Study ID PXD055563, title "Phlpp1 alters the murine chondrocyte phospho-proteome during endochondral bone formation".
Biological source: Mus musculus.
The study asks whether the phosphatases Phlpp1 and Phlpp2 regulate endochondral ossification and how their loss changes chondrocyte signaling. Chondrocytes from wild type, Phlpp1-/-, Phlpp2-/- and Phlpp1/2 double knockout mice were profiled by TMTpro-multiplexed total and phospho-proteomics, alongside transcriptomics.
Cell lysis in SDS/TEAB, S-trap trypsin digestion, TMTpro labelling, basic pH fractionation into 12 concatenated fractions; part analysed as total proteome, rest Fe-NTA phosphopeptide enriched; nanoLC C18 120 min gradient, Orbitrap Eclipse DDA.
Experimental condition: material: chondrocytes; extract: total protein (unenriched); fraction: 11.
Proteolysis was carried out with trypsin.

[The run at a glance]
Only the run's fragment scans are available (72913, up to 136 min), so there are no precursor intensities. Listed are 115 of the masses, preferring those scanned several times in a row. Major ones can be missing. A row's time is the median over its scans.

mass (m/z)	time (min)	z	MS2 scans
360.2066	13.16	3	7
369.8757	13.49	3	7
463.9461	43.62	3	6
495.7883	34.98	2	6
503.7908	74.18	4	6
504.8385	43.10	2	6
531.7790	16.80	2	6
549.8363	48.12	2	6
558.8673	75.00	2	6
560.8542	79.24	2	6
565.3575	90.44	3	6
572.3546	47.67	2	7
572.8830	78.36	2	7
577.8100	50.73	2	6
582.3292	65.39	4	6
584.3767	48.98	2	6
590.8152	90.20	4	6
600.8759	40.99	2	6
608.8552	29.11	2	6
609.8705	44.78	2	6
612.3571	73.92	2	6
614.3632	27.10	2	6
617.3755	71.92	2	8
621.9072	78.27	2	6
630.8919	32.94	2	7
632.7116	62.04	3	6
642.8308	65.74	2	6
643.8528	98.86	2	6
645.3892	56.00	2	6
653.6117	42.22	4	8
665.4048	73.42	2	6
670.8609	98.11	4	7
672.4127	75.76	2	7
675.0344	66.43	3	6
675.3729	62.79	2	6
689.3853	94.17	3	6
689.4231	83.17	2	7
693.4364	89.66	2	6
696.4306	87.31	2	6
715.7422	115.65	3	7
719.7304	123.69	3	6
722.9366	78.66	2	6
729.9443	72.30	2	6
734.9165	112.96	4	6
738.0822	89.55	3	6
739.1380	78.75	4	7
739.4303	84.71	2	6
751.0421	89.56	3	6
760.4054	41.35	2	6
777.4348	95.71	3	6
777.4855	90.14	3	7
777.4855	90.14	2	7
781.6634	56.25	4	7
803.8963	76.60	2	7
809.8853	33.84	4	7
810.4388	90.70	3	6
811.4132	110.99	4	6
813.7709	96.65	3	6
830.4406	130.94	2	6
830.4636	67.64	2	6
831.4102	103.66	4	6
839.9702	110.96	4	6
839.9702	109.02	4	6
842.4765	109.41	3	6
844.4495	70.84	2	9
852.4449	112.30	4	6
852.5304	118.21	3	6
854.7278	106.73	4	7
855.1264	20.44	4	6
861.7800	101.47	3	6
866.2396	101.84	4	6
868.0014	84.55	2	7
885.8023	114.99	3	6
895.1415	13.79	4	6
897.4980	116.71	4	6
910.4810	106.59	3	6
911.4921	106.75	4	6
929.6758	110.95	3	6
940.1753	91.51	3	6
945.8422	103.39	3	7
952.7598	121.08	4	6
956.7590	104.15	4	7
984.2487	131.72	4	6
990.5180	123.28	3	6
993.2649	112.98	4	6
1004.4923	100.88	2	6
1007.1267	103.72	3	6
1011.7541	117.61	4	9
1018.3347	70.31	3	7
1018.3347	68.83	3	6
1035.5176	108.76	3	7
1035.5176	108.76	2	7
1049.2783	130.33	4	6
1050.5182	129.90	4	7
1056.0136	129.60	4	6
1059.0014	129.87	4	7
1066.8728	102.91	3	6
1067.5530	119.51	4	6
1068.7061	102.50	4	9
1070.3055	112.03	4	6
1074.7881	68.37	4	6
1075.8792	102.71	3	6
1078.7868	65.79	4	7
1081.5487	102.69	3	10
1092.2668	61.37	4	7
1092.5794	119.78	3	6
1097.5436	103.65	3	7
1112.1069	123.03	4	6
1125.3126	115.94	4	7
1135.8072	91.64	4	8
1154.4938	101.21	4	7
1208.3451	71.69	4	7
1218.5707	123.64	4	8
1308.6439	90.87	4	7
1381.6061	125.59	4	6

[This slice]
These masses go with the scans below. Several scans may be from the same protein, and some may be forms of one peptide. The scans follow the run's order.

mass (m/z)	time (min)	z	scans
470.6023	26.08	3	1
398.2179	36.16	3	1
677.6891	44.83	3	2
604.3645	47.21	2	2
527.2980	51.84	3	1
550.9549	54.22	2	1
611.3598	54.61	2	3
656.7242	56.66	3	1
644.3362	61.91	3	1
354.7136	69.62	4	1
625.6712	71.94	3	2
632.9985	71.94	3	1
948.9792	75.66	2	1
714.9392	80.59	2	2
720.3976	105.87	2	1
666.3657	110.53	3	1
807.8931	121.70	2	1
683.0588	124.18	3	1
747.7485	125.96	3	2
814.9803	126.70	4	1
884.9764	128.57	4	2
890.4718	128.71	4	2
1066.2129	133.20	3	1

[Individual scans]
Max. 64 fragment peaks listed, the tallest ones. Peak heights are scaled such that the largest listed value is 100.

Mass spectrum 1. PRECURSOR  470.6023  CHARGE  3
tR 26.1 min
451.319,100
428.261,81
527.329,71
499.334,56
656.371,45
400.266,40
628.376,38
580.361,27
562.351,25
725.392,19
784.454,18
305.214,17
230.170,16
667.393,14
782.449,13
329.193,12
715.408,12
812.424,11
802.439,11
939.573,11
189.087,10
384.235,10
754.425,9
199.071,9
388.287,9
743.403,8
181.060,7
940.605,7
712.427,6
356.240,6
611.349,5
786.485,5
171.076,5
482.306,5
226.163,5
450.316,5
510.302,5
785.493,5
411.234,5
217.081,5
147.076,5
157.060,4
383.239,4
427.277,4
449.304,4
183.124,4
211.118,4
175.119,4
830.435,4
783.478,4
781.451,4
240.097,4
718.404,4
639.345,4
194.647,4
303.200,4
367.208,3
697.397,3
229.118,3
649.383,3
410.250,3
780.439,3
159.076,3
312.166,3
Peak identities: 451.319 = y1 +K[TMTpro] | 226.163 = y1++ | 580.361 = y2 +E | 667.393 = y3 +S | 754.425 = y4 +S | 329.193 = b3 +RAT | 428.261 = b4 +V | 527.329 = b5 +V | 656.371 = b6 +E | 743.403 = b7 +S | 830.435 = b8 +S | 562.351 = y2-H2O | 649.383 = y3-H2O | 211.118 = b2-NH3 | 312.166 = b3-NH3 | 410.250 = b4-H2O | 411.234 = b4-NH3 | 510.302 = b5-NH3 | 639.345 = b6-NH3 | 725.392 = b7-H2O | 812.424 = b8-H2O | 400.266 = a4 | 499.334 = a5 | 628.376 = a6 | 715.408 = a7 | 802.439 = a8 | 189.087 = int(ES-CO) | 199.071 = int(ES-H2O) | 217.081 = int(ES) | 229.118 = int(VE) | 305.214 = cleaved tag
Rank 1: RATVVESSEK[TMTpro] - 0.99

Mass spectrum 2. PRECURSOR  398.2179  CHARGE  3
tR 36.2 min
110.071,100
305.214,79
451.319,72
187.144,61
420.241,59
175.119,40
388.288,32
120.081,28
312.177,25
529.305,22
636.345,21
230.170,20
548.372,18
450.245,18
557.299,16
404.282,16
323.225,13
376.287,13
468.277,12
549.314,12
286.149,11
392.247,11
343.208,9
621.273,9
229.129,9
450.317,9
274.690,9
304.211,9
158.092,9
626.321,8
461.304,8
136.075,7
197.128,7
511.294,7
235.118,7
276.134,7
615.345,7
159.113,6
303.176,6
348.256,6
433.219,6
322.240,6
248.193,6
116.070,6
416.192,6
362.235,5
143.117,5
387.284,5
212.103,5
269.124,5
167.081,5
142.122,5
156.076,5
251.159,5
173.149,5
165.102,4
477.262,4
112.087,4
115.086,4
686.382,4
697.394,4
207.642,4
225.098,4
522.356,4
Peak identities: 175.119 = y1 +R | 303.176 = y2 +Q | 450.245 = y3 +F | 549.314 = y4 +V | 636.345 = y5 +S | 420.241 = b1 +[TMTpro]-D | 557.299 = b2 +H | 158.092 = y1-NH3 | 286.149 = y2-NH3 | 433.219 = y3-NH3 | 626.321 = b3-H2O | 392.247 = a1 | 529.305 = a2 | 110.071 = imm. H | 112.087 = imm. R-NH3 | 120.081 = imm. F | 305.214 = cleaved tag
Rank 1: [TMTpro]-DHSVFQR - 0.99

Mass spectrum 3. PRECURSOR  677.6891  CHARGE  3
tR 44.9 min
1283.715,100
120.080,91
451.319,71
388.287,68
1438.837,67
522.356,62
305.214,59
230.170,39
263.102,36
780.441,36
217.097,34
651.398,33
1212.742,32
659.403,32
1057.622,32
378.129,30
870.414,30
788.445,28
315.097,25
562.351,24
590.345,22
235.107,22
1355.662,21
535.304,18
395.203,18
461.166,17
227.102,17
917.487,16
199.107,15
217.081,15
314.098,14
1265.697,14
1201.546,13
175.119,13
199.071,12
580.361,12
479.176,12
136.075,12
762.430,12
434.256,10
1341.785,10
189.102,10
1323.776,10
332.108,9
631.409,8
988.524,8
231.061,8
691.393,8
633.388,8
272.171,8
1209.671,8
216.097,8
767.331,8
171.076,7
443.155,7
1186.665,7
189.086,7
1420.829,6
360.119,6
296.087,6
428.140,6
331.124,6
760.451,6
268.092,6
Peak identities: 451.319 = y1 +K[TMTpro] | 522.356 = y2 +A | 651.398 = y3 +E | 780.441 = y4 +E | 1212.742 = y5 +K[TMTpro] | 1341.785 = y6 +E | 1438.837 = y7 +P | 263.102 = b2 +FD | 378.129 = b3 +D | 479.176 = b4 +T | 633.388 = y3-H2O | 762.430 = y4-H2O | 1323.776 = y6-H2O | 1420.829 = y7-H2O | 360.119 = b3-H2O | 461.166 = b4-H2O | 235.107 = a2 | 314.098 = int(DDT-H2O) | 331.124 = int(DTN) | 332.108 = int(DDT) | 659.403 = int(PEK[TMTpro]) | 691.393 = int(EK[TMTpro]E) | 788.445 = int(PEK[TMTpro]E) | 917.487 = int(PEK[TMTpro]EE) | 988.524 = int(PEK[TMTpro]EEA) | 120.080 = imm. F | 305.214 = cleaved tag
Rank 1: FDDTNPEK[TMTpro]EEAK[TMTpro] - 0.99

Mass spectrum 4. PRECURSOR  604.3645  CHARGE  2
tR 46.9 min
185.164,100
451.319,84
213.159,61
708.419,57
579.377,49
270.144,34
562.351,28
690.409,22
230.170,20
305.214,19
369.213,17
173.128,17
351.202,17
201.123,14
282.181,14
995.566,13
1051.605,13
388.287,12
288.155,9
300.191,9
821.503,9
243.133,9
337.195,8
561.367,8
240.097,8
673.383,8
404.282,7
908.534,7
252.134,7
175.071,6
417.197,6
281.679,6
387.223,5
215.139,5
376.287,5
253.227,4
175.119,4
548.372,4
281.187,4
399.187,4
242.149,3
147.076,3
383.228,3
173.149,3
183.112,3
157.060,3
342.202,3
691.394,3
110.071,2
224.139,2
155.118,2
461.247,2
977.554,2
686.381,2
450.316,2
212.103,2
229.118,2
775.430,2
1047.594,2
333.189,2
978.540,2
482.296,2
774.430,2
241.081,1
Peak identities: 451.319 = y1 +K[TMTpro] | 579.377 = y2 +Q | 708.419 = y3 +E | 821.503 = y4 +I | 908.534 = y5 +S | 995.566 = y6 +S | 213.159 = b2 +VI | 300.191 = b3 +S | 387.223 = b4 +S | 561.367 = y2-H2O | 562.351 = y2-NH3 | 690.409 = y3-H2O | 691.394 = y3-NH3 | 977.554 = y6-H2O | 978.540 = y6-NH3 | 282.181 = b3-H2O | 369.213 = b4-H2O | 482.296 = b5-H2O | 185.164 = a2 | 147.076 = int(SS-CO) | 157.060 = int(SS-H2O) | 173.128 = int(IS-CO) | 175.071 = int(SS) | 183.112 = int(IS-H2O) | 201.123 = int(IS) | 215.139 = int(IE-CO) | 243.133 = int(IE) | 270.144 = int(ISS-H2O) | 288.155 = int(ISS) | 417.197 = int(SSIE) | 305.214 = cleaved tag
Rank 1: VISSIEQK[TMTpro] - 0.95

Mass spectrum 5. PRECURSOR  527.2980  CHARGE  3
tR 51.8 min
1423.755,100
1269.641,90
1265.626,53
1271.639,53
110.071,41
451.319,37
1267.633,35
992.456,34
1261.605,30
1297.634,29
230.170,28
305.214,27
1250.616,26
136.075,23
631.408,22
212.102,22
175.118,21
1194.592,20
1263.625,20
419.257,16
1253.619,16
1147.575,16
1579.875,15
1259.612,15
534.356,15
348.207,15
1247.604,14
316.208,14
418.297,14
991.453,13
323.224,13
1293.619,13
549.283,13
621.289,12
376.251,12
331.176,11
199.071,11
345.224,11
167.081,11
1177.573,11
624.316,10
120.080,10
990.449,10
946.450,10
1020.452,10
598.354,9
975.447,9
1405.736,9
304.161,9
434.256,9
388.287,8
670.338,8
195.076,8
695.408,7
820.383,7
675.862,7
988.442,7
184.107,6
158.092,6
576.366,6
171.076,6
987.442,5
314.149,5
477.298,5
Peak identities: no assignments
Rank 1: no confident match

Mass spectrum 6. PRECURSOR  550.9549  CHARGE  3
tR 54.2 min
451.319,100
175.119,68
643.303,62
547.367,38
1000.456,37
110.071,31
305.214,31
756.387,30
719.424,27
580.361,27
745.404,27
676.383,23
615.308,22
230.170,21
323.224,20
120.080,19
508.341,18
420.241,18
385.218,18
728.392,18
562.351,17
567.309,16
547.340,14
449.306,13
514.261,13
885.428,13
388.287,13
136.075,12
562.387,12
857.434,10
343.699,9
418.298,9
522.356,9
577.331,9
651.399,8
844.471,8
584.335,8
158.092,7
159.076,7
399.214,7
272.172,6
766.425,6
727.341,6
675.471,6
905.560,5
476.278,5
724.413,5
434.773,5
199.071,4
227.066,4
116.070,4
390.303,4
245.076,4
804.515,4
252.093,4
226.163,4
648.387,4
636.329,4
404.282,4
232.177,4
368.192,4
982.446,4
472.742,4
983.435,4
Peak identities: 451.319 = y1 +K[TMTpro] | 226.163 = y1++ | 580.361 = y2 +E | 651.399 = y3 +A | 766.425 = y4 +D | 385.218 = b3 +RLD | 514.261 = b4 +E | 643.303 = b5 +E | 756.387 = b6 +L | 885.428 = b7 +E | 1000.456 = b8 +D | 562.351 = y2-H2O | 368.192 = b3-NH3 | 982.446 = b8-H2O | 983.435 = b8-NH3 | 615.308 = a5 | 728.392 = a6 | 857.434 = a7 | 305.214 = cleaved tag
Rank 1: RLDEELEDAEK[TMTpro] - 0.99

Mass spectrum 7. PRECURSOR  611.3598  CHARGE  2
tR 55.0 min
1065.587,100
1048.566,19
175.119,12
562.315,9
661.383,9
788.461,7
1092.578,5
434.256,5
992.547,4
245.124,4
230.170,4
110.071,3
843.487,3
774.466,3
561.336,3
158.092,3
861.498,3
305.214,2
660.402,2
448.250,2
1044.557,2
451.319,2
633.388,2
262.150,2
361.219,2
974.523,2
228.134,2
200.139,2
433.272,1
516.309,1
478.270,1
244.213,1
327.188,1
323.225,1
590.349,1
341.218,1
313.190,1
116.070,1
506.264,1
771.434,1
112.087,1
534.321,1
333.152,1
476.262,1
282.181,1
Peak identities: 175.119 = y1 +R | 262.150 = y2 +S | 361.219 = y3 +V | 448.250 = y4 +S | 561.336 = y5 +L | 660.402 = y6 +V | 788.461 = y7 +Q | 434.256 = b1 +[TMTpro]-E | 562.315 = b2 +Q | 661.383 = b3 +V | 774.466 = b4 +L | 861.498 = b5 +S | 158.092 = y1-NH3 | 245.124 = y2-NH3 | 771.434 = y7-NH3 | 843.487 = b5-H2O | 534.321 = a2 | 633.388 = a3 | 341.218 = int(QVL) | 112.087 = imm. R-NH3 | 305.214 = cleaved tag
Rank 1: [TMTpro]-EQVLSVSR - 0.99

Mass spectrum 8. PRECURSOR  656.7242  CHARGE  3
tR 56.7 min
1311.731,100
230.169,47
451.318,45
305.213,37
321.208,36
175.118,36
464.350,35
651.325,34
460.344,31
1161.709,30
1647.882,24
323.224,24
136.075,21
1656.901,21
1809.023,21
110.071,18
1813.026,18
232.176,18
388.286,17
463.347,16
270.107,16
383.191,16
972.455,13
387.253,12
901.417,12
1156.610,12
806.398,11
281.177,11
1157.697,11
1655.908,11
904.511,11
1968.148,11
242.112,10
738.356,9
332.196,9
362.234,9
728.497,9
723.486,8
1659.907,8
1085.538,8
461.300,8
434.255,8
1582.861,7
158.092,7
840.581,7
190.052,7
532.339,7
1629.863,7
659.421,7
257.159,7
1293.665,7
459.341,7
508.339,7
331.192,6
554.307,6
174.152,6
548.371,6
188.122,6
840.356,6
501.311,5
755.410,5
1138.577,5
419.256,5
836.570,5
Peak identities: 451.318 = y1 +K[TMTpro] | 659.421 = y6++ | 362.234 = b1 +[TMTpro]-G | 651.325 = b4 +SSN[Deamidated] | 738.356 = b5 +S | 901.417 = b6 +Y | 972.455 = b7 +A | 1085.538 = b8 +I | 1968.148 = precursor | 136.075 = imm. Y | 305.213 = cleaved tag
Rank 1: [TMTpro]-GSSN[Deamidated]SYAIK[TMTpro]K[TMTpro] - 0.98

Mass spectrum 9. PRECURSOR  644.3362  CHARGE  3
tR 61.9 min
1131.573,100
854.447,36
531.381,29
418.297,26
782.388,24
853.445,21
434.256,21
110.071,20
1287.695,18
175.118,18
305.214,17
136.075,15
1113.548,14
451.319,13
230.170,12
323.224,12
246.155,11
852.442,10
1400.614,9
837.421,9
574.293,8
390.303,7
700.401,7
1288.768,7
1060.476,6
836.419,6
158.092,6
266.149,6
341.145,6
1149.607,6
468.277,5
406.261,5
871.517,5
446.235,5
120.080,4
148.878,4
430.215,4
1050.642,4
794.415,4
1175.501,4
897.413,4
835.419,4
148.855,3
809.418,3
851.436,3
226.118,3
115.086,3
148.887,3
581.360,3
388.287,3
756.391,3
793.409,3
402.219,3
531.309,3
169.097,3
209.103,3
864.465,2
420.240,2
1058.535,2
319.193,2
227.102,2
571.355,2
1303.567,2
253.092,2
Peak identities: 175.118 = y1 +R | 246.155 = y2 +A | 446.235 = y4 +AE | 574.293 = y5 +Q | 782.388 = y7 +HA | 897.413 = y8 +D | 1060.476 = y9 +Y | 1175.501 = y10 +D | 1303.567 = y11 +Q | 1400.614 = y12 +P | 418.297 = b1 +[TMTpro]-I | 531.381 = b2 +L | 871.517 = b5 +PQD | 1149.607 = b7 +YD | 158.092 = y1-NH3 | 390.303 = a1 | 341.145 = int(PQD) | 110.071 = imm. H | 136.075 = imm. Y | 305.214 = cleaved tag
Rank 1: [TMTpro]-ILPQDYDHAQAEAR - 0.99

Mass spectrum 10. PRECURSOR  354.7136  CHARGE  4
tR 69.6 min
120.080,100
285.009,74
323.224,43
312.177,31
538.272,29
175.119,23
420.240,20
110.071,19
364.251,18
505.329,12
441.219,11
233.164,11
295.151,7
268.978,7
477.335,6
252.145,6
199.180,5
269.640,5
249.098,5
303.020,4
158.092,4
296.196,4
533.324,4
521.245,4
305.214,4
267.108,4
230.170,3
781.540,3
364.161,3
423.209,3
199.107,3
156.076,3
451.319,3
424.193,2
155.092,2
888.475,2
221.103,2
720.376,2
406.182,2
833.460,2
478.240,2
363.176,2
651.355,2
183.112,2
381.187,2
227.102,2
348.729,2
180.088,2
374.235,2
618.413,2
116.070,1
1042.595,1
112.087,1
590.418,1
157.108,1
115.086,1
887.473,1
Peak identities: 175.119 = y1 +R | 312.177 = y2 +H | 441.219 = y3 +E | 538.272 = y4 +P | 269.640 = y4++ | 651.355 = y5 +L | 157.108 = y1-H2O | 158.092 = y1-NH3 | 295.151 = y2-NH3 | 423.209 = y3-H2O | 424.193 = y3-NH3 | 521.245 = y4-NH3 | 720.376 = y6-H2O | 833.460 = y7-H2O | 199.107 = int(PE-CO) | 227.102 = int(PE) | 249.098 = int(EH-H2O) | 267.108 = int(EH) | 364.161 = int(PEH) | 110.071 = imm. H | 112.087 = imm. R-NH3 | 120.080 = imm. F | 305.214 = cleaved tag
Rank 1: [TMTpro]-FLLSLPEHR - 0.99

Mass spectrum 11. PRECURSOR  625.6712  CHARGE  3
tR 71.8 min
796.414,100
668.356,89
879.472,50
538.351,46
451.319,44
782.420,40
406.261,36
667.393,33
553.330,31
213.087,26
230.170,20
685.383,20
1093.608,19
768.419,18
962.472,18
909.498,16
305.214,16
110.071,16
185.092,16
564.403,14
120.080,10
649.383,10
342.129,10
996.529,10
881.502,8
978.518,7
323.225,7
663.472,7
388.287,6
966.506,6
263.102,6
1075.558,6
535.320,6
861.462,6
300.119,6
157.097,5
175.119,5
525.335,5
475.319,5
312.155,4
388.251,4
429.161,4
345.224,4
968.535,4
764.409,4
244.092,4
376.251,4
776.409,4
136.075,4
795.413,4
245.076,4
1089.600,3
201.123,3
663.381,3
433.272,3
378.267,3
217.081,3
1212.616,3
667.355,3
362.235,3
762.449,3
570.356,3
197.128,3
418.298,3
Peak identities: 451.319 = y1 +K[TMTpro] | 538.351 = y2 +S | 667.393 = y3 +E | 782.420 = y4 +D | 879.472 = y5 +P | 966.506 = y6 +S | 406.261 = b1 +[TMTpro]-T | 553.330 = b2 +F | 668.356 = b3 +D | 796.414 = b4 +Q | 909.498 = b5 +L | 996.529 = b6 +S | 649.383 = y3-H2O | 764.409 = y4-H2O | 861.462 = y5-H2O | 535.320 = b2-H2O | 978.518 = b6-H2O | 378.267 = a1 | 525.335 = a2 | 768.419 = a4 | 881.502 = a5 | 968.535 = a6 | 157.097 = int(SP-CO) | 185.092 = int(SP) | 201.123 = int(LS) | 213.087 = int(PD) | 217.081 = int(ES) | 244.092 = int(DQ) | 245.076 = int(DE) | 263.102 = int(FD) | 300.119 = int(SPD) | 342.129 = int(PDE) | 429.161 = int(SPDE) | 120.080 = imm. F | 305.214 = cleaved tag
Rank 1: [TMTpro]-TFDQLSPDESK[TMTpro] - 0.99

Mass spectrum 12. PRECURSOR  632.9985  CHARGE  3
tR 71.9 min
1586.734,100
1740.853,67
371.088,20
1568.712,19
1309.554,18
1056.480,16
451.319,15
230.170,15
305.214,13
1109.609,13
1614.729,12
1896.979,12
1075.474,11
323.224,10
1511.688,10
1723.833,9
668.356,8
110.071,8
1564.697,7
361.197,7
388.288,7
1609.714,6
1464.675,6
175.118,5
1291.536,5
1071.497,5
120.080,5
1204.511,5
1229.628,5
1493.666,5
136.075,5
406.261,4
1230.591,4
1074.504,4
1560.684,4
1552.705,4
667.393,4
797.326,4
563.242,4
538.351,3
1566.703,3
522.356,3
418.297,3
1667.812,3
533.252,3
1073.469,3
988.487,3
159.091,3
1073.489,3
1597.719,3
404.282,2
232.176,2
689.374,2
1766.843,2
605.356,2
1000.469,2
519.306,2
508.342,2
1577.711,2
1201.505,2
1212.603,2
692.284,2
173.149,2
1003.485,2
Peak identities: 451.319 = y1 +K[TMTpro] | 538.351 = y2 +S | 667.393 = y3 +E | 988.487 = y6 +SPD[Cation:Na] | 1229.628 = y8 +QL | 406.261 = b1 +[TMTpro]-T | 668.356 = b3 +FD | 1230.591 = b8 | 1896.979 = precursor | 120.080 = imm. F | 305.214 = cleaved tag
Rank 1: [TMTpro]-TFDQLSPDESK[TMTpro], carrying a sodium ion in place of a proton (+21.982 Da) at an undetermined site - 0.40

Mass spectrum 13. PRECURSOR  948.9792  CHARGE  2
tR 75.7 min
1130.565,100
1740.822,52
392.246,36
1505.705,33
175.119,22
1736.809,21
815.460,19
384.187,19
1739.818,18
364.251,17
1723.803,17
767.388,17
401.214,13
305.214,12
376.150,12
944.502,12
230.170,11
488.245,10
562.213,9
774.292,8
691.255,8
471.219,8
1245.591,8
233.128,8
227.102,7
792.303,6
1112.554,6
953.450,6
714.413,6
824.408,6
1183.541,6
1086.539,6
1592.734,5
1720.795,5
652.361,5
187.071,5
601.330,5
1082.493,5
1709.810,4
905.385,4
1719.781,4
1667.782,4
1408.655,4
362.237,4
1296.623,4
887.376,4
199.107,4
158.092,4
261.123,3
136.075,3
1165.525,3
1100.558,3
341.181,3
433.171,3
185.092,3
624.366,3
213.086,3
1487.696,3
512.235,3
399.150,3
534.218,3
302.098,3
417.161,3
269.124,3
Peak identities: 175.119 = y1 +R | 401.214 = y3 +PE | 488.245 = y4 +S | 601.330 = y5 +L | 714.413 = y6 +L | 815.460 = y7 +T | 944.502 = y8 +E | 1130.565 = y10 +GE | 1245.591 = y11 +D | 1408.655 = y12 +Y | 1505.705 = y13 +P | 392.246 = b1 +[TMTpro]-S | 652.361 = b3 +PY | 767.388 = b4 +D | 824.408 = b5 +G | 953.450 = b6 +E | 1082.493 = b7 +E | 1183.541 = b8 +T | 1296.623 = b9 +L | 158.092 = y1-NH3 | 384.187 = y3-NH3 | 471.219 = y4-NH3 | 1112.554 = y10-H2O | 1487.696 = y13-H2O | 1165.525 = b8-H2O | 364.251 = a1 | 624.366 = a3 | 185.092 = int(SP) | 187.071 = int(GE) | 199.107 = int(PE-CO) | 227.102 = int(PE) | 233.128 = int(PY-CO) | 261.123 = int(PY) | 302.098 = int(DGE) | 376.150 = int(PYD) | 417.161 = int(GEET) | 433.171 = int(PYDG) | 562.213 = int(PYDGE) | 691.255 = int(PYDGEE) | 136.075 = imm. Y | 305.214 = cleaved tag
Rank 1: [TMTpro]-SPYDGEETLLSPER - 0.99

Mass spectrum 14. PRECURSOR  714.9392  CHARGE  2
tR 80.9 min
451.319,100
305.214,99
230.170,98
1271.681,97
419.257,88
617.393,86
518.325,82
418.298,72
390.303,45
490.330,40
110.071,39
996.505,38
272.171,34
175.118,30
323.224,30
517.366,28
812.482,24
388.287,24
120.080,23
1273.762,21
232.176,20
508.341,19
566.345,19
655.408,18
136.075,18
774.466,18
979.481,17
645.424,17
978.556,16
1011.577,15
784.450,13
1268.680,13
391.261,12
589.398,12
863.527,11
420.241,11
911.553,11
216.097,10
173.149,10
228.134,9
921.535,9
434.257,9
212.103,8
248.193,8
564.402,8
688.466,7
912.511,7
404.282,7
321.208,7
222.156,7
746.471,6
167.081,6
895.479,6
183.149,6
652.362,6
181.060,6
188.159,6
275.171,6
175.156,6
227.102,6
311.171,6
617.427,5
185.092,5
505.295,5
Peak identities: 451.319 = y1 +K[TMTpro] | 508.341 = y2 +G | 655.408 = y3 +F | 784.450 = y4 +E | 912.511 = y5 +Q | 1011.577 = y6 +V | 418.298 = b1 +[TMTpro]-I | 517.366 = b2 +V | 645.424 = b3 +Q | 774.466 = b4 +E | 921.535 = b5 +F | 978.556 = b6 +G | 490.330 = y2-H2O | 895.479 = y5-NH3 | 390.303 = a1 | 617.427 = a3 | 746.471 = a4 | 120.080 = imm. F | 305.214 = cleaved tag
Rank 1: [TMTpro]-IVQEFGK[TMTpro] - 0.99
Another precursor seems to contribute: [TMTpro]-NVVVFDK[TMTpro] [z=2] - 518.325 = b2 | 566.345 = y2 | 617.393 = b3 | 812.482 = y4 | 863.527 = b5 | 911.553 = y5

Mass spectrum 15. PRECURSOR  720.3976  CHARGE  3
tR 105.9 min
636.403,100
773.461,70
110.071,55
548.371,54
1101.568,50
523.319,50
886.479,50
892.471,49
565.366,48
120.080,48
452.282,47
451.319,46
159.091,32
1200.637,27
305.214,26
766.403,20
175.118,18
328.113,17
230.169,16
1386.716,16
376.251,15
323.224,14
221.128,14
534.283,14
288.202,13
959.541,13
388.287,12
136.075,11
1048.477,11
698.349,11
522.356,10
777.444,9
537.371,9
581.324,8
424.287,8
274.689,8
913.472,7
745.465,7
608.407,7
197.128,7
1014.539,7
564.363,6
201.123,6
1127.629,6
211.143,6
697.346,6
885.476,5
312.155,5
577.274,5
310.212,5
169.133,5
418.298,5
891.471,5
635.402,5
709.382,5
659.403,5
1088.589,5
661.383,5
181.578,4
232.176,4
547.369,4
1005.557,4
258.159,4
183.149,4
Peak identities: 175.118 = y1 +R | 288.202 = y2 +I | 577.274 = y4 +C[Carbamidomethyl]E | 886.479 = y7 +PLV | 1014.539 = y8 +Q | 1101.568 = y9 +S | 1200.637 = y10 +V | 1386.716 = y11 +W | 892.471 = y14++ +FIH | 376.251 = b1 +[TMTpro]-A | 523.319 = b2 +F | 636.403 = b3 +I | 773.461 = b4 +H | 959.541 = b5 +W | 1127.629 = b7-H2O | 608.407 = a3 | 745.465 = a4 | 183.149 = int(PL-CO) | 211.143 = int(PL) | 310.212 = int(PLV) | 110.071 = imm. H | 120.080 = imm. F | 159.091 = imm. W | 305.214 = cleaved tag
Rank 1: [TMTpro]-AFIHWVSQPLVC[Carbamidomethyl]EIR - 0.99

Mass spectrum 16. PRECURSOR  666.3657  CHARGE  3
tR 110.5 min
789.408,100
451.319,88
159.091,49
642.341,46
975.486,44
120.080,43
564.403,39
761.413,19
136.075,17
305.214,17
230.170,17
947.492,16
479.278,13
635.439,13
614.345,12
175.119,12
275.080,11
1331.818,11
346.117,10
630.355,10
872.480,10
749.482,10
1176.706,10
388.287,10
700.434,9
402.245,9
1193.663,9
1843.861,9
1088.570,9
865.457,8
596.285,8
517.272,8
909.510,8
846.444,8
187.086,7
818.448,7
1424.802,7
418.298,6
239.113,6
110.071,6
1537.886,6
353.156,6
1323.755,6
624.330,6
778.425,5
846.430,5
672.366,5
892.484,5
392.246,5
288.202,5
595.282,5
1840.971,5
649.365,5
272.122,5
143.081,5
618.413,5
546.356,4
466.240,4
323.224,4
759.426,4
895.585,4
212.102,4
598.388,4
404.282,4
Peak identities: 451.319 = y1 +K[TMTpro] | 564.403 = y2 +L | 635.439 = y3 +A | 749.482 = y4 +N | 909.510 = y5 +C[Carbamidomethyl] | 392.246 = b1 +[TMTpro]-S | 479.278 = b2 +S | 642.341 = b3 +Y | 789.408 = b4 +F | 975.486 = b5 +W | 1088.570 = b6 +L | 618.413 = y3-NH3 | 892.484 = y5-NH3 | 624.330 = b3-H2O | 614.345 = a3 | 761.413 = a4 | 947.492 = a5 | 275.080 = int(C[Carbamidomethyl]N) | 346.117 = int(C[Carbamidomethyl]NA) | 120.080 = imm. F | 136.075 = imm. Y | 159.091 = imm. W | 305.214 = cleaved tag
Rank 1: [TMTpro]-SSYFWLC[Carbamidomethyl]NALK[TMTpro] - 0.99

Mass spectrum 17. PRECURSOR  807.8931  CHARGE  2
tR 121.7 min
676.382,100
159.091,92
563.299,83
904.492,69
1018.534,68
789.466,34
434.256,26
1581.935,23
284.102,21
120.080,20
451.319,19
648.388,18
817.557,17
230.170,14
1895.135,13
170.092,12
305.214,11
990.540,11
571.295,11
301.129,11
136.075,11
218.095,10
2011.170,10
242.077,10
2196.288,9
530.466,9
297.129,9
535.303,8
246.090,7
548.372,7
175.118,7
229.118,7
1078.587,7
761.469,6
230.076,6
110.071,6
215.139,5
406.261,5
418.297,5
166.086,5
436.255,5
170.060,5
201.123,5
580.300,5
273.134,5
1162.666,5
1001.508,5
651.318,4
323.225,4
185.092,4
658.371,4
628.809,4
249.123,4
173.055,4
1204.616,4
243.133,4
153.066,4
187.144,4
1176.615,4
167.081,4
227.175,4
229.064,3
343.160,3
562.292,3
Peak identities: 166.086 = y1 +F | 297.129 = y2 +M | 434.256 = b1 +[TMTpro]-E | 563.299 = b2 +E | 676.382 = b3 +I | 789.466 = b4 +L | 904.492 = b5 +D | 1018.534 = b6 +N | 1204.616 = b7 +W | 658.371 = b3-H2O | 1001.508 = b6-NH3 | 406.261 = a1 | 535.303 = a2 | 648.388 = a3 | 761.469 = a4 | 990.540 = a6 | 1176.615 = a7 | 201.123 = int(LD-CO) | 215.139 = int(EI-CO) | 218.095 = int(NM-CO) | 227.175 = int(IL) | 229.118 = int(LD) | 230.076 = int(DN) | 243.133 = int(EI) | 246.090 = int(NM) | 273.134 = int(NW-CO) | 301.129 = int(NW) | 343.160 = int(LDN) | 120.080 = imm. F | 159.091 = imm. W | 305.214 = cleaved tag
Rank 1: [TMTpro]-EEILDNWNMF - 0.99

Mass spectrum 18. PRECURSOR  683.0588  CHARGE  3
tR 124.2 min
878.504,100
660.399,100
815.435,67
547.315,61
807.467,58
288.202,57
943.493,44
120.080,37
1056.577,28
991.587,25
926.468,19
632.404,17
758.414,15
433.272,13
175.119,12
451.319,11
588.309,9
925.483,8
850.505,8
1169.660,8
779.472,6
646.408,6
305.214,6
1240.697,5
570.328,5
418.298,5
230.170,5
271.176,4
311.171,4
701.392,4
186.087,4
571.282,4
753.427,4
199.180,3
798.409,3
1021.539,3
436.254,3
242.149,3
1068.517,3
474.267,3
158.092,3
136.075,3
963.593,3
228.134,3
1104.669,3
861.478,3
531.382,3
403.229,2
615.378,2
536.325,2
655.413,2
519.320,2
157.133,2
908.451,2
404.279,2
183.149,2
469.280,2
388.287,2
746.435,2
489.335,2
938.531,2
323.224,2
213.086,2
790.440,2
Peak identities: 175.119 = y1 +R | 288.202 = y2 +L | 403.229 = y3 +D | 474.267 = y4 +A | 588.309 = y5 +N | 701.392 = y6 +L | 758.414 = y7 +G | 815.435 = y8 +G | 943.493 = y9 +Q | 1056.577 = y10 +I | 1169.660 = y11 +I | 1240.697 = y12 +A | 433.272 = b1 +[TMTpro]-Q | 547.315 = b2 +N | 660.399 = b3 +L | 807.467 = b4 +F | 878.504 = b5 +A | 991.587 = b6 +I | 1104.669 = b7 +I | 158.092 = y1-NH3 | 271.176 = y2-NH3 | 571.282 = y5-NH3 | 798.409 = y8-NH3 | 925.483 = y9-H2O | 926.468 = y9-NH3 | 790.440 = b4-NH3 | 861.478 = b5-NH3 | 519.320 = a2 | 632.404 = a3 | 779.472 = a4 | 850.505 = a5 | 963.593 = a6 | 186.087 = int(QG) | 228.134 = int(NL) | 242.149 = int(IQ) | 120.080 = imm. F | 305.214 = cleaved tag
Rank 1: [TMTpro]-QNLFAIIQGGLNADLR - 0.99

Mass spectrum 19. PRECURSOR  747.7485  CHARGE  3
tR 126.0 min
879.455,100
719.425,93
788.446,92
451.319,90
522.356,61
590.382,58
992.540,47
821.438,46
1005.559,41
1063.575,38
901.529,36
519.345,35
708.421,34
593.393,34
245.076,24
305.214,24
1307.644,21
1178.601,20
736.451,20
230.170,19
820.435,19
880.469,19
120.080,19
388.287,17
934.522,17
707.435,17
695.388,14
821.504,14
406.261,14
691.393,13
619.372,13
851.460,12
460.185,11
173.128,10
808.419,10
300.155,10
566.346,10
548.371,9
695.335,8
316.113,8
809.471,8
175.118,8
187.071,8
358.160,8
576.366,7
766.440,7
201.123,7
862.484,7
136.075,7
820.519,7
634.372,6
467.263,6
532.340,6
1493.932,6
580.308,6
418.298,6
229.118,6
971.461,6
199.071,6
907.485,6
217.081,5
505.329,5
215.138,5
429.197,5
Peak identities: 451.319 = y1 +K[TMTpro] | 522.356 = y2 +A | 593.393 = y3 +A | 708.421 = y4 +N[Deamidated] | 821.504 = y5 +I | 406.261 = b1 +[TMTpro]-T | 519.345 = b2 +I | 590.382 = b3 +A | 719.425 = b4 +E | 879.455 = b5 +C[Carbamidomethyl] | 992.540 = b6 +L | 1063.575 = b7 +A | 1178.601 = b8 +D | 1307.644 = b9 +E | 505.329 = y2-NH3 | 576.366 = y3-NH3 | 691.393 = y4-NH3 | 851.460 = a5 | 187.071 = int(AD) | 201.123 = int(IN[Deamidated]-CO) | 217.081 = int(DE-CO) | 229.118 = int(IN[Deamidated]) | 245.076 = int(DE) | 300.155 = int(LAD) | 316.113 = int(ADE) | 358.160 = int(DEL) | 429.197 = int(LADE) | 460.185 = int(C[Carbamidomethyl]LAD) | 305.214 = cleaved tag
Rank 1: [TMTpro]-TIAEC[Carbamidomethyl]LADELIN[Deamidated]AAK[TMTpro] - 0.98

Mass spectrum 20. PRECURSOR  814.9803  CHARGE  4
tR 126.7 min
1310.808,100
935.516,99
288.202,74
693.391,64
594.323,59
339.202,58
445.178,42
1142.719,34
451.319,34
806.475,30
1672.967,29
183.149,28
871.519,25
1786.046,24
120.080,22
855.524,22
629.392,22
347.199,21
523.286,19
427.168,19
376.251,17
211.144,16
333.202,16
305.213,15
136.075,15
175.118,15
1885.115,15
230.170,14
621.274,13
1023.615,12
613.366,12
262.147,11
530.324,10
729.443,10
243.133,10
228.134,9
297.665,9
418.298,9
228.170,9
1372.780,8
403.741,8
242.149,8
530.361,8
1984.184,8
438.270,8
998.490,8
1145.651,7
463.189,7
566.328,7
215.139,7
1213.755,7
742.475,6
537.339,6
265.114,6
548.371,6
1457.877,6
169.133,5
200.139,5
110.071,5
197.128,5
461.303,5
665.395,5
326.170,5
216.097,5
Peak identities: 175.118 = y1 +R | 288.202 = y2 +I | 613.366 = y5 +PLD | 1142.719 = y7 +PK[TMTpro] | 1213.755 = y8 +A | 1310.808 = y9 +P | 1457.877 = y10 +F | 729.443 = y10++ | 1672.967 = y12 +TN | 1786.046 = y13 +I | 1885.115 = y14 +V | 1984.184 = y15 +V | 376.251 = b1 +[TMTpro]-A | 523.286 = b2 +M[Oxidation] | 594.323 = b3 +A | 693.391 = b4 +V | 806.475 = b5 +L | 935.516 = b6 +E | 1145.651 = b8 +PL | 1372.780 = b10 +QV | 530.324 = b3-CH4SO | 629.392 = b4-CH4SO | 742.475 = b5-CH4SO | 871.519 = b6-CH4SO | 566.328 = a3 | 665.395 = a4 | 183.149 = int(PL-CO) | 197.128 = int(IT-H2O) | 200.139 = int(QV-CO) | 211.144 = int(PL) | 215.139 = int(IT) | 216.097 = int(TN) | 228.134 = int(QV) | 242.149 = int(LQ) | 243.133 = int(LE) | 326.170 = int(PLD) | 339.202 = int(PLQ) | 438.270 = int(PLQV) | 530.361 = int(PK[TMTpro]) | 537.339 = int(PLQVV) | 855.524 = int(PK[TMTpro]PLD) | 120.080 = imm. F | 305.213 = cleaved tag
Rank 1: [TMTpro]-AM[Oxidation]AVLEPLQVVITNFPAPK[TMTpro]PLDIR - 0.99

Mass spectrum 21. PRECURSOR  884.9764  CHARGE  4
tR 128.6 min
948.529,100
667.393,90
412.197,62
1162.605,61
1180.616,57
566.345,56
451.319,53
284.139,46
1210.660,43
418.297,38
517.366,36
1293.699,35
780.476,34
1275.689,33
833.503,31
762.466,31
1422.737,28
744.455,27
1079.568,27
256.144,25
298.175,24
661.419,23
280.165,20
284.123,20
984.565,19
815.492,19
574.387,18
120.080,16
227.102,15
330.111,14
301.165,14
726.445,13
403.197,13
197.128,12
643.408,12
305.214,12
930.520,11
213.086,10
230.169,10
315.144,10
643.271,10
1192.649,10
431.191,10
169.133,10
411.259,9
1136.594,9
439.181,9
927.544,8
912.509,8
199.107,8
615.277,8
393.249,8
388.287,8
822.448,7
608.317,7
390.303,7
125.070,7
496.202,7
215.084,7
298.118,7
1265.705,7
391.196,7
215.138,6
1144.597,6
Peak identities: 451.319 = y1 +K[TMTpro] | 566.345 = y2 +D | 667.393 = y3 +T | 780.476 = y4 +L | 927.544 = y5 +F | 984.565 = y6 +G | 1210.660 = y8 +PE | 1422.737 = y10 +PD | 418.297 = b1 +[TMTpro]-L | 517.366 = b2 +V | 574.387 = b3 +G | 661.419 = b4 +S | 762.466 = b5 +T | 833.503 = b6 +A | 948.529 = b7 +D | 1079.568 = b8 +M | 1180.616 = b9 +T | 1293.699 = b10 +L | 1192.649 = y8-H2O | 643.408 = b4-H2O | 744.455 = b5-H2O | 815.492 = b6-H2O | 930.520 = b7-H2O | 1162.605 = b9-H2O | 1275.689 = b10-H2O | 390.303 = a1 | 1265.705 = a10 | 169.133 = int(PV-CO) | 197.128 = int(PV) | 199.107 = int(PE-CO) | 213.086 = int(PD) | 215.138 = int(TL) | 227.102 = int(PE) | 256.144 = int(PW-CO) | 280.165 = int(PVT-H2O) | 284.123 = int(PEG) | 284.139 = int(PW) | 298.175 = int(PVT) | 315.144 = int(WQ) | 411.259 = int(PVTL) | 412.197 = int(PWQ) | 431.191 = int(PEGF) | 439.181 = int(PDPE) | 496.202 = int(PDPEG) | 608.317 = int(PWQPV) | 643.271 = int(PDPEGF) | 120.080 = imm. F | 305.214 = cleaved tag
Rank 1: [TMTpro]-LVGSTADMTLPWQPVTLPDPEGFLTDK[TMTpro] - 0.99

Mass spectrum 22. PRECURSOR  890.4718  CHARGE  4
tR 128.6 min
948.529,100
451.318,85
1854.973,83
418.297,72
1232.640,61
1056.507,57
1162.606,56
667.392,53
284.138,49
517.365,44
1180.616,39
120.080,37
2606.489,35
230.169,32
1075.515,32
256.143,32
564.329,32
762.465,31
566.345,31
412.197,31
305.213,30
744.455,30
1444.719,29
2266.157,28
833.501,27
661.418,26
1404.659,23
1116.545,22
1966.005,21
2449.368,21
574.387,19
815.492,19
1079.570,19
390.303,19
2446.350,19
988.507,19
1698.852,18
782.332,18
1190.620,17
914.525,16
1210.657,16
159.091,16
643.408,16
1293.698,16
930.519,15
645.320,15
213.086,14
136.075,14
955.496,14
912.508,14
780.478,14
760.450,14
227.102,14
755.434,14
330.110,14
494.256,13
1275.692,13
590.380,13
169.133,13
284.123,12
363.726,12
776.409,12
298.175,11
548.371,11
Against scan 21, the neutral mass is about 21.98 Da heavier. Shared peaks include scan 21's b8, b9, b10, y1, y2, y3, y4 and y8. Moved by the same mass: scan 21's y10 to 1444.719.
Peak identities: 451.318 = y1 +K[TMTpro] | 566.345 = y2 +D | 667.392 = y3 +T | 780.478 = y4 +L | 1210.657 = y8 | 1444.719 = y10 +PD[Cation:Na] | 1854.973 = y14 | 2266.157 = y17 +PWQ | 418.297 = b1 +[TMTpro]-L | 517.365 = b2 +V | 574.387 = b3 +G | 661.418 = b4 +S | 762.465 = b5 +T | 833.501 = b6 +A | 948.529 = b7 +D | 1079.570 = b8 +M | 1180.616 = b9 +T | 1293.698 = b10 +L | 1966.005 = y15-NH3 | 643.408 = b4-H2O | 744.455 = b5-H2O | 815.492 = b6-H2O | 930.519 = b7-H2O | 1162.606 = b9-H2O | 1275.692 = b10-H2O | 390.303 = a1 | 227.102 = int(PE) | 256.143 = int(PW-CO) | 284.123 = int(PEG) | 284.138 = int(PW) | 298.175 = int(PVT) | 412.197 = int(PWQ) | 645.320 = int(PVTLPD[Cation:Na]) | 120.080 = imm. F | 159.091 = imm. W | 305.213 = cleaved tag
Rank 1: [TMTpro]-LVGSTADMTLPWQPVTLPDPEGFLTDK[TMTpro] + a sodium ion in place of a proton (+21.982 Da) (site open) - 0.90

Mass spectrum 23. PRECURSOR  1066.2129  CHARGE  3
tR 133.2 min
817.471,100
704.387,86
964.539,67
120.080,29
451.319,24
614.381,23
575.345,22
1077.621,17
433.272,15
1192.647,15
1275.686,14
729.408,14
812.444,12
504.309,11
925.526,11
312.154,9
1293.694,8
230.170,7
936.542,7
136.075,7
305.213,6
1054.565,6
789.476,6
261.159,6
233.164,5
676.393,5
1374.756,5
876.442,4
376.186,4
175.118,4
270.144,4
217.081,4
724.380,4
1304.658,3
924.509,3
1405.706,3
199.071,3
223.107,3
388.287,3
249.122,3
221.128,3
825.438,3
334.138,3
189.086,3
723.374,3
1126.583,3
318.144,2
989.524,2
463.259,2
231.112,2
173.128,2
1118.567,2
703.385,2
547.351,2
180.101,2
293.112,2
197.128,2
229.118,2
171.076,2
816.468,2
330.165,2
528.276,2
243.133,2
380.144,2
Peak identities: 451.319 = y1 +K[TMTpro] | 614.381 = y2 +Y | 729.408 = y3 +D | 876.442 = y4 +M[Oxidation] | 989.524 = y5 +L | 1118.567 = y6 +E | 433.272 = b1 +[TMTpro]-Q | 504.309 = b2 +A | 575.345 = b3 +A | 704.387 = b4 +E | 817.471 = b5 +L | 964.539 = b6 +F | 1077.621 = b7 +L | 1192.647 = b8 +D | 1293.694 = b9 +T | 812.444 = y4-CH4SO | 925.526 = y5-CH4SO | 1054.565 = y6-CH4SO | 1304.658 = y8-CH4SO | 1405.706 = y9-CH4SO | 1275.686 = b9-H2O | 1374.756 = b10-H2O | 547.351 = a3 | 676.393 = a4 | 789.476 = a5 | 936.542 = a6 | 171.076 = int(ST-H2O) | 189.086 = int(ST) | 199.071 = int(DT-H2O) | 217.081 = int(DT) | 221.128 = int(TF-CO) | 229.118 = int(LD) | 231.112 = int(TF-H2O) | 233.164 = int(LF-CO) | 243.133 = int(EL) | 249.122 = int(TF) | 261.159 = int(LF) | 293.112 = int(YE) | 312.154 = int(LDT-H2O) | 330.165 = int(LDT) | 376.186 = int(FLD) | 380.144 = int(SYE) | 120.080 = imm. F | 136.075 = imm. Y | 305.213 = cleaved tag
Rank 1: [TMTpro]-QAAELFLDTVSTFTSYELM[Oxidation]DYK[TMTpro] - 0.99

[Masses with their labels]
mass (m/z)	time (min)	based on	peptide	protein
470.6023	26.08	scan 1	RATVVESSEK[TMTpro]	Ywhag
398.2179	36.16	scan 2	[TMTpro]-DHSVFQR	Dnaja4
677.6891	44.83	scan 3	FDDTNPEK[TMTpro]EEAK[TMTpro]	Qars1
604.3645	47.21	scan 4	VISSIEQK[TMTpro]	Ywhag (or a close relative)
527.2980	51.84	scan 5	unknown	-
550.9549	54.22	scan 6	RLDEELEDAEK[TMTpro]	Psmd6
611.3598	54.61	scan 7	[TMTpro]-EQVLSVSR	Lamp2
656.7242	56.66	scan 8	[TMTpro]-GSSN[Deamidated]SYAIK[TMTpro]K[TMTpro]	Rps5
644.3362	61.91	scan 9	[TMTpro]-ILPQDYDHAQAEAR	Rcn1
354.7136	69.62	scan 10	[TMTpro]-FLLSLPEHR	Psmd6
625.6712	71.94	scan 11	[TMTpro]-TFDQLSPDESK[TMTpro]	Rcn1
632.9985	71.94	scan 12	[TMTpro]-TFDQLSPDESK[TMTpro] with a sodium ion in place of a proton (+21.982 Da); the site is not settled (only a guess)	Rcn1, if the peptide is right
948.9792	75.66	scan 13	[TMTpro]-SPYDGEETLLSPER	Qtrt1
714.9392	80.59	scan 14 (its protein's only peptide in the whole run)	[TMTpro]-IVQEFGK[TMTpro]	Stambp (rests on one peptide)
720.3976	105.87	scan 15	[TMTpro]-AFIHWVSQPLVC[Carbamidomethyl]EIR	Qars1
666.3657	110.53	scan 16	[TMTpro]-SSYFWLC[Carbamidomethyl]NALK[TMTpro]	Qars1
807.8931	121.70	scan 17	[TMTpro]-EEILDNWNMF	Rcn1
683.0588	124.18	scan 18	[TMTpro]-QNLFAIIQGGLNADLR	Qtrt1
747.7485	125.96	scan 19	[TMTpro]-TIAEC[Carbamidomethyl]LADELIN[Deamidated]AAK[TMTpro]	Rps5
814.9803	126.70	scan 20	[TMTpro]-AM[Oxidation]AVLEPLQVVITNFPAPK[TMTpro]PLDIR	Qars1
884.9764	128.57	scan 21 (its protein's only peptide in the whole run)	[TMTpro]-LVGSTADMTLPWQPVTLPDPEGFLTDK[TMTpro]	Irf3 (rests on one peptide)
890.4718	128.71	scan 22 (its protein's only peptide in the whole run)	[TMTpro]-LVGSTADMTLPWQPVTLPDPEGFLTDK[TMTpro] with a sodium ion in place of a proton (+21.982 Da) (unlocalised)	Irf3 (rests on one peptide)
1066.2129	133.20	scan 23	[TMTpro]-QAAELFLDTVSTFTSYELM[Oxidation]DYK[TMTpro]	Psmd6

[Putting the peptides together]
- Scans 1 and 4: 2 peptides of 14-3-3 protein gamma (Ywhag, P61982). These scans cover residues 62-69 and 143-152 of its 247 residues. 1 of the peptides could also come from a close relative.
- Scans 3, 15, 16 and 20: 4 peptides of Glutamine--tRNA ligase (Qars1, Q8BML9). These scans cover residues 302-313, 465-475, 568-591 and 676-690 of its 775 residues.
- Scans 6, 10 and 23: 3 peptides of 26S proteasome non-ATPase regulatory subunit 6 (Psmd6, Q99JI4). These scans cover residues 24-32, 83-93 and 196-217 of its 389 residues.
- Scans 8 and 19: 2 peptides of Small ribosomal subunit protein uS7 (Rps5, P97461). These scans cover residues 168-192 of its 204 residues.
- Scans 9, 11 and 17: 3 peptides of Reticulocalbin-1 (Rcn1, Q05186). These scans cover residues 65-75, 267-280 and 297-306 of its 325 residues. Scan 12 may belong here too.
- Scans 13 and 18: 2 peptides of Queuine tRNA-ribosyltransferase catalytic subunit 1 (Qtrt1, Q9JMA2). These scans cover residues 129-142 and 195-210 of its 403 residues.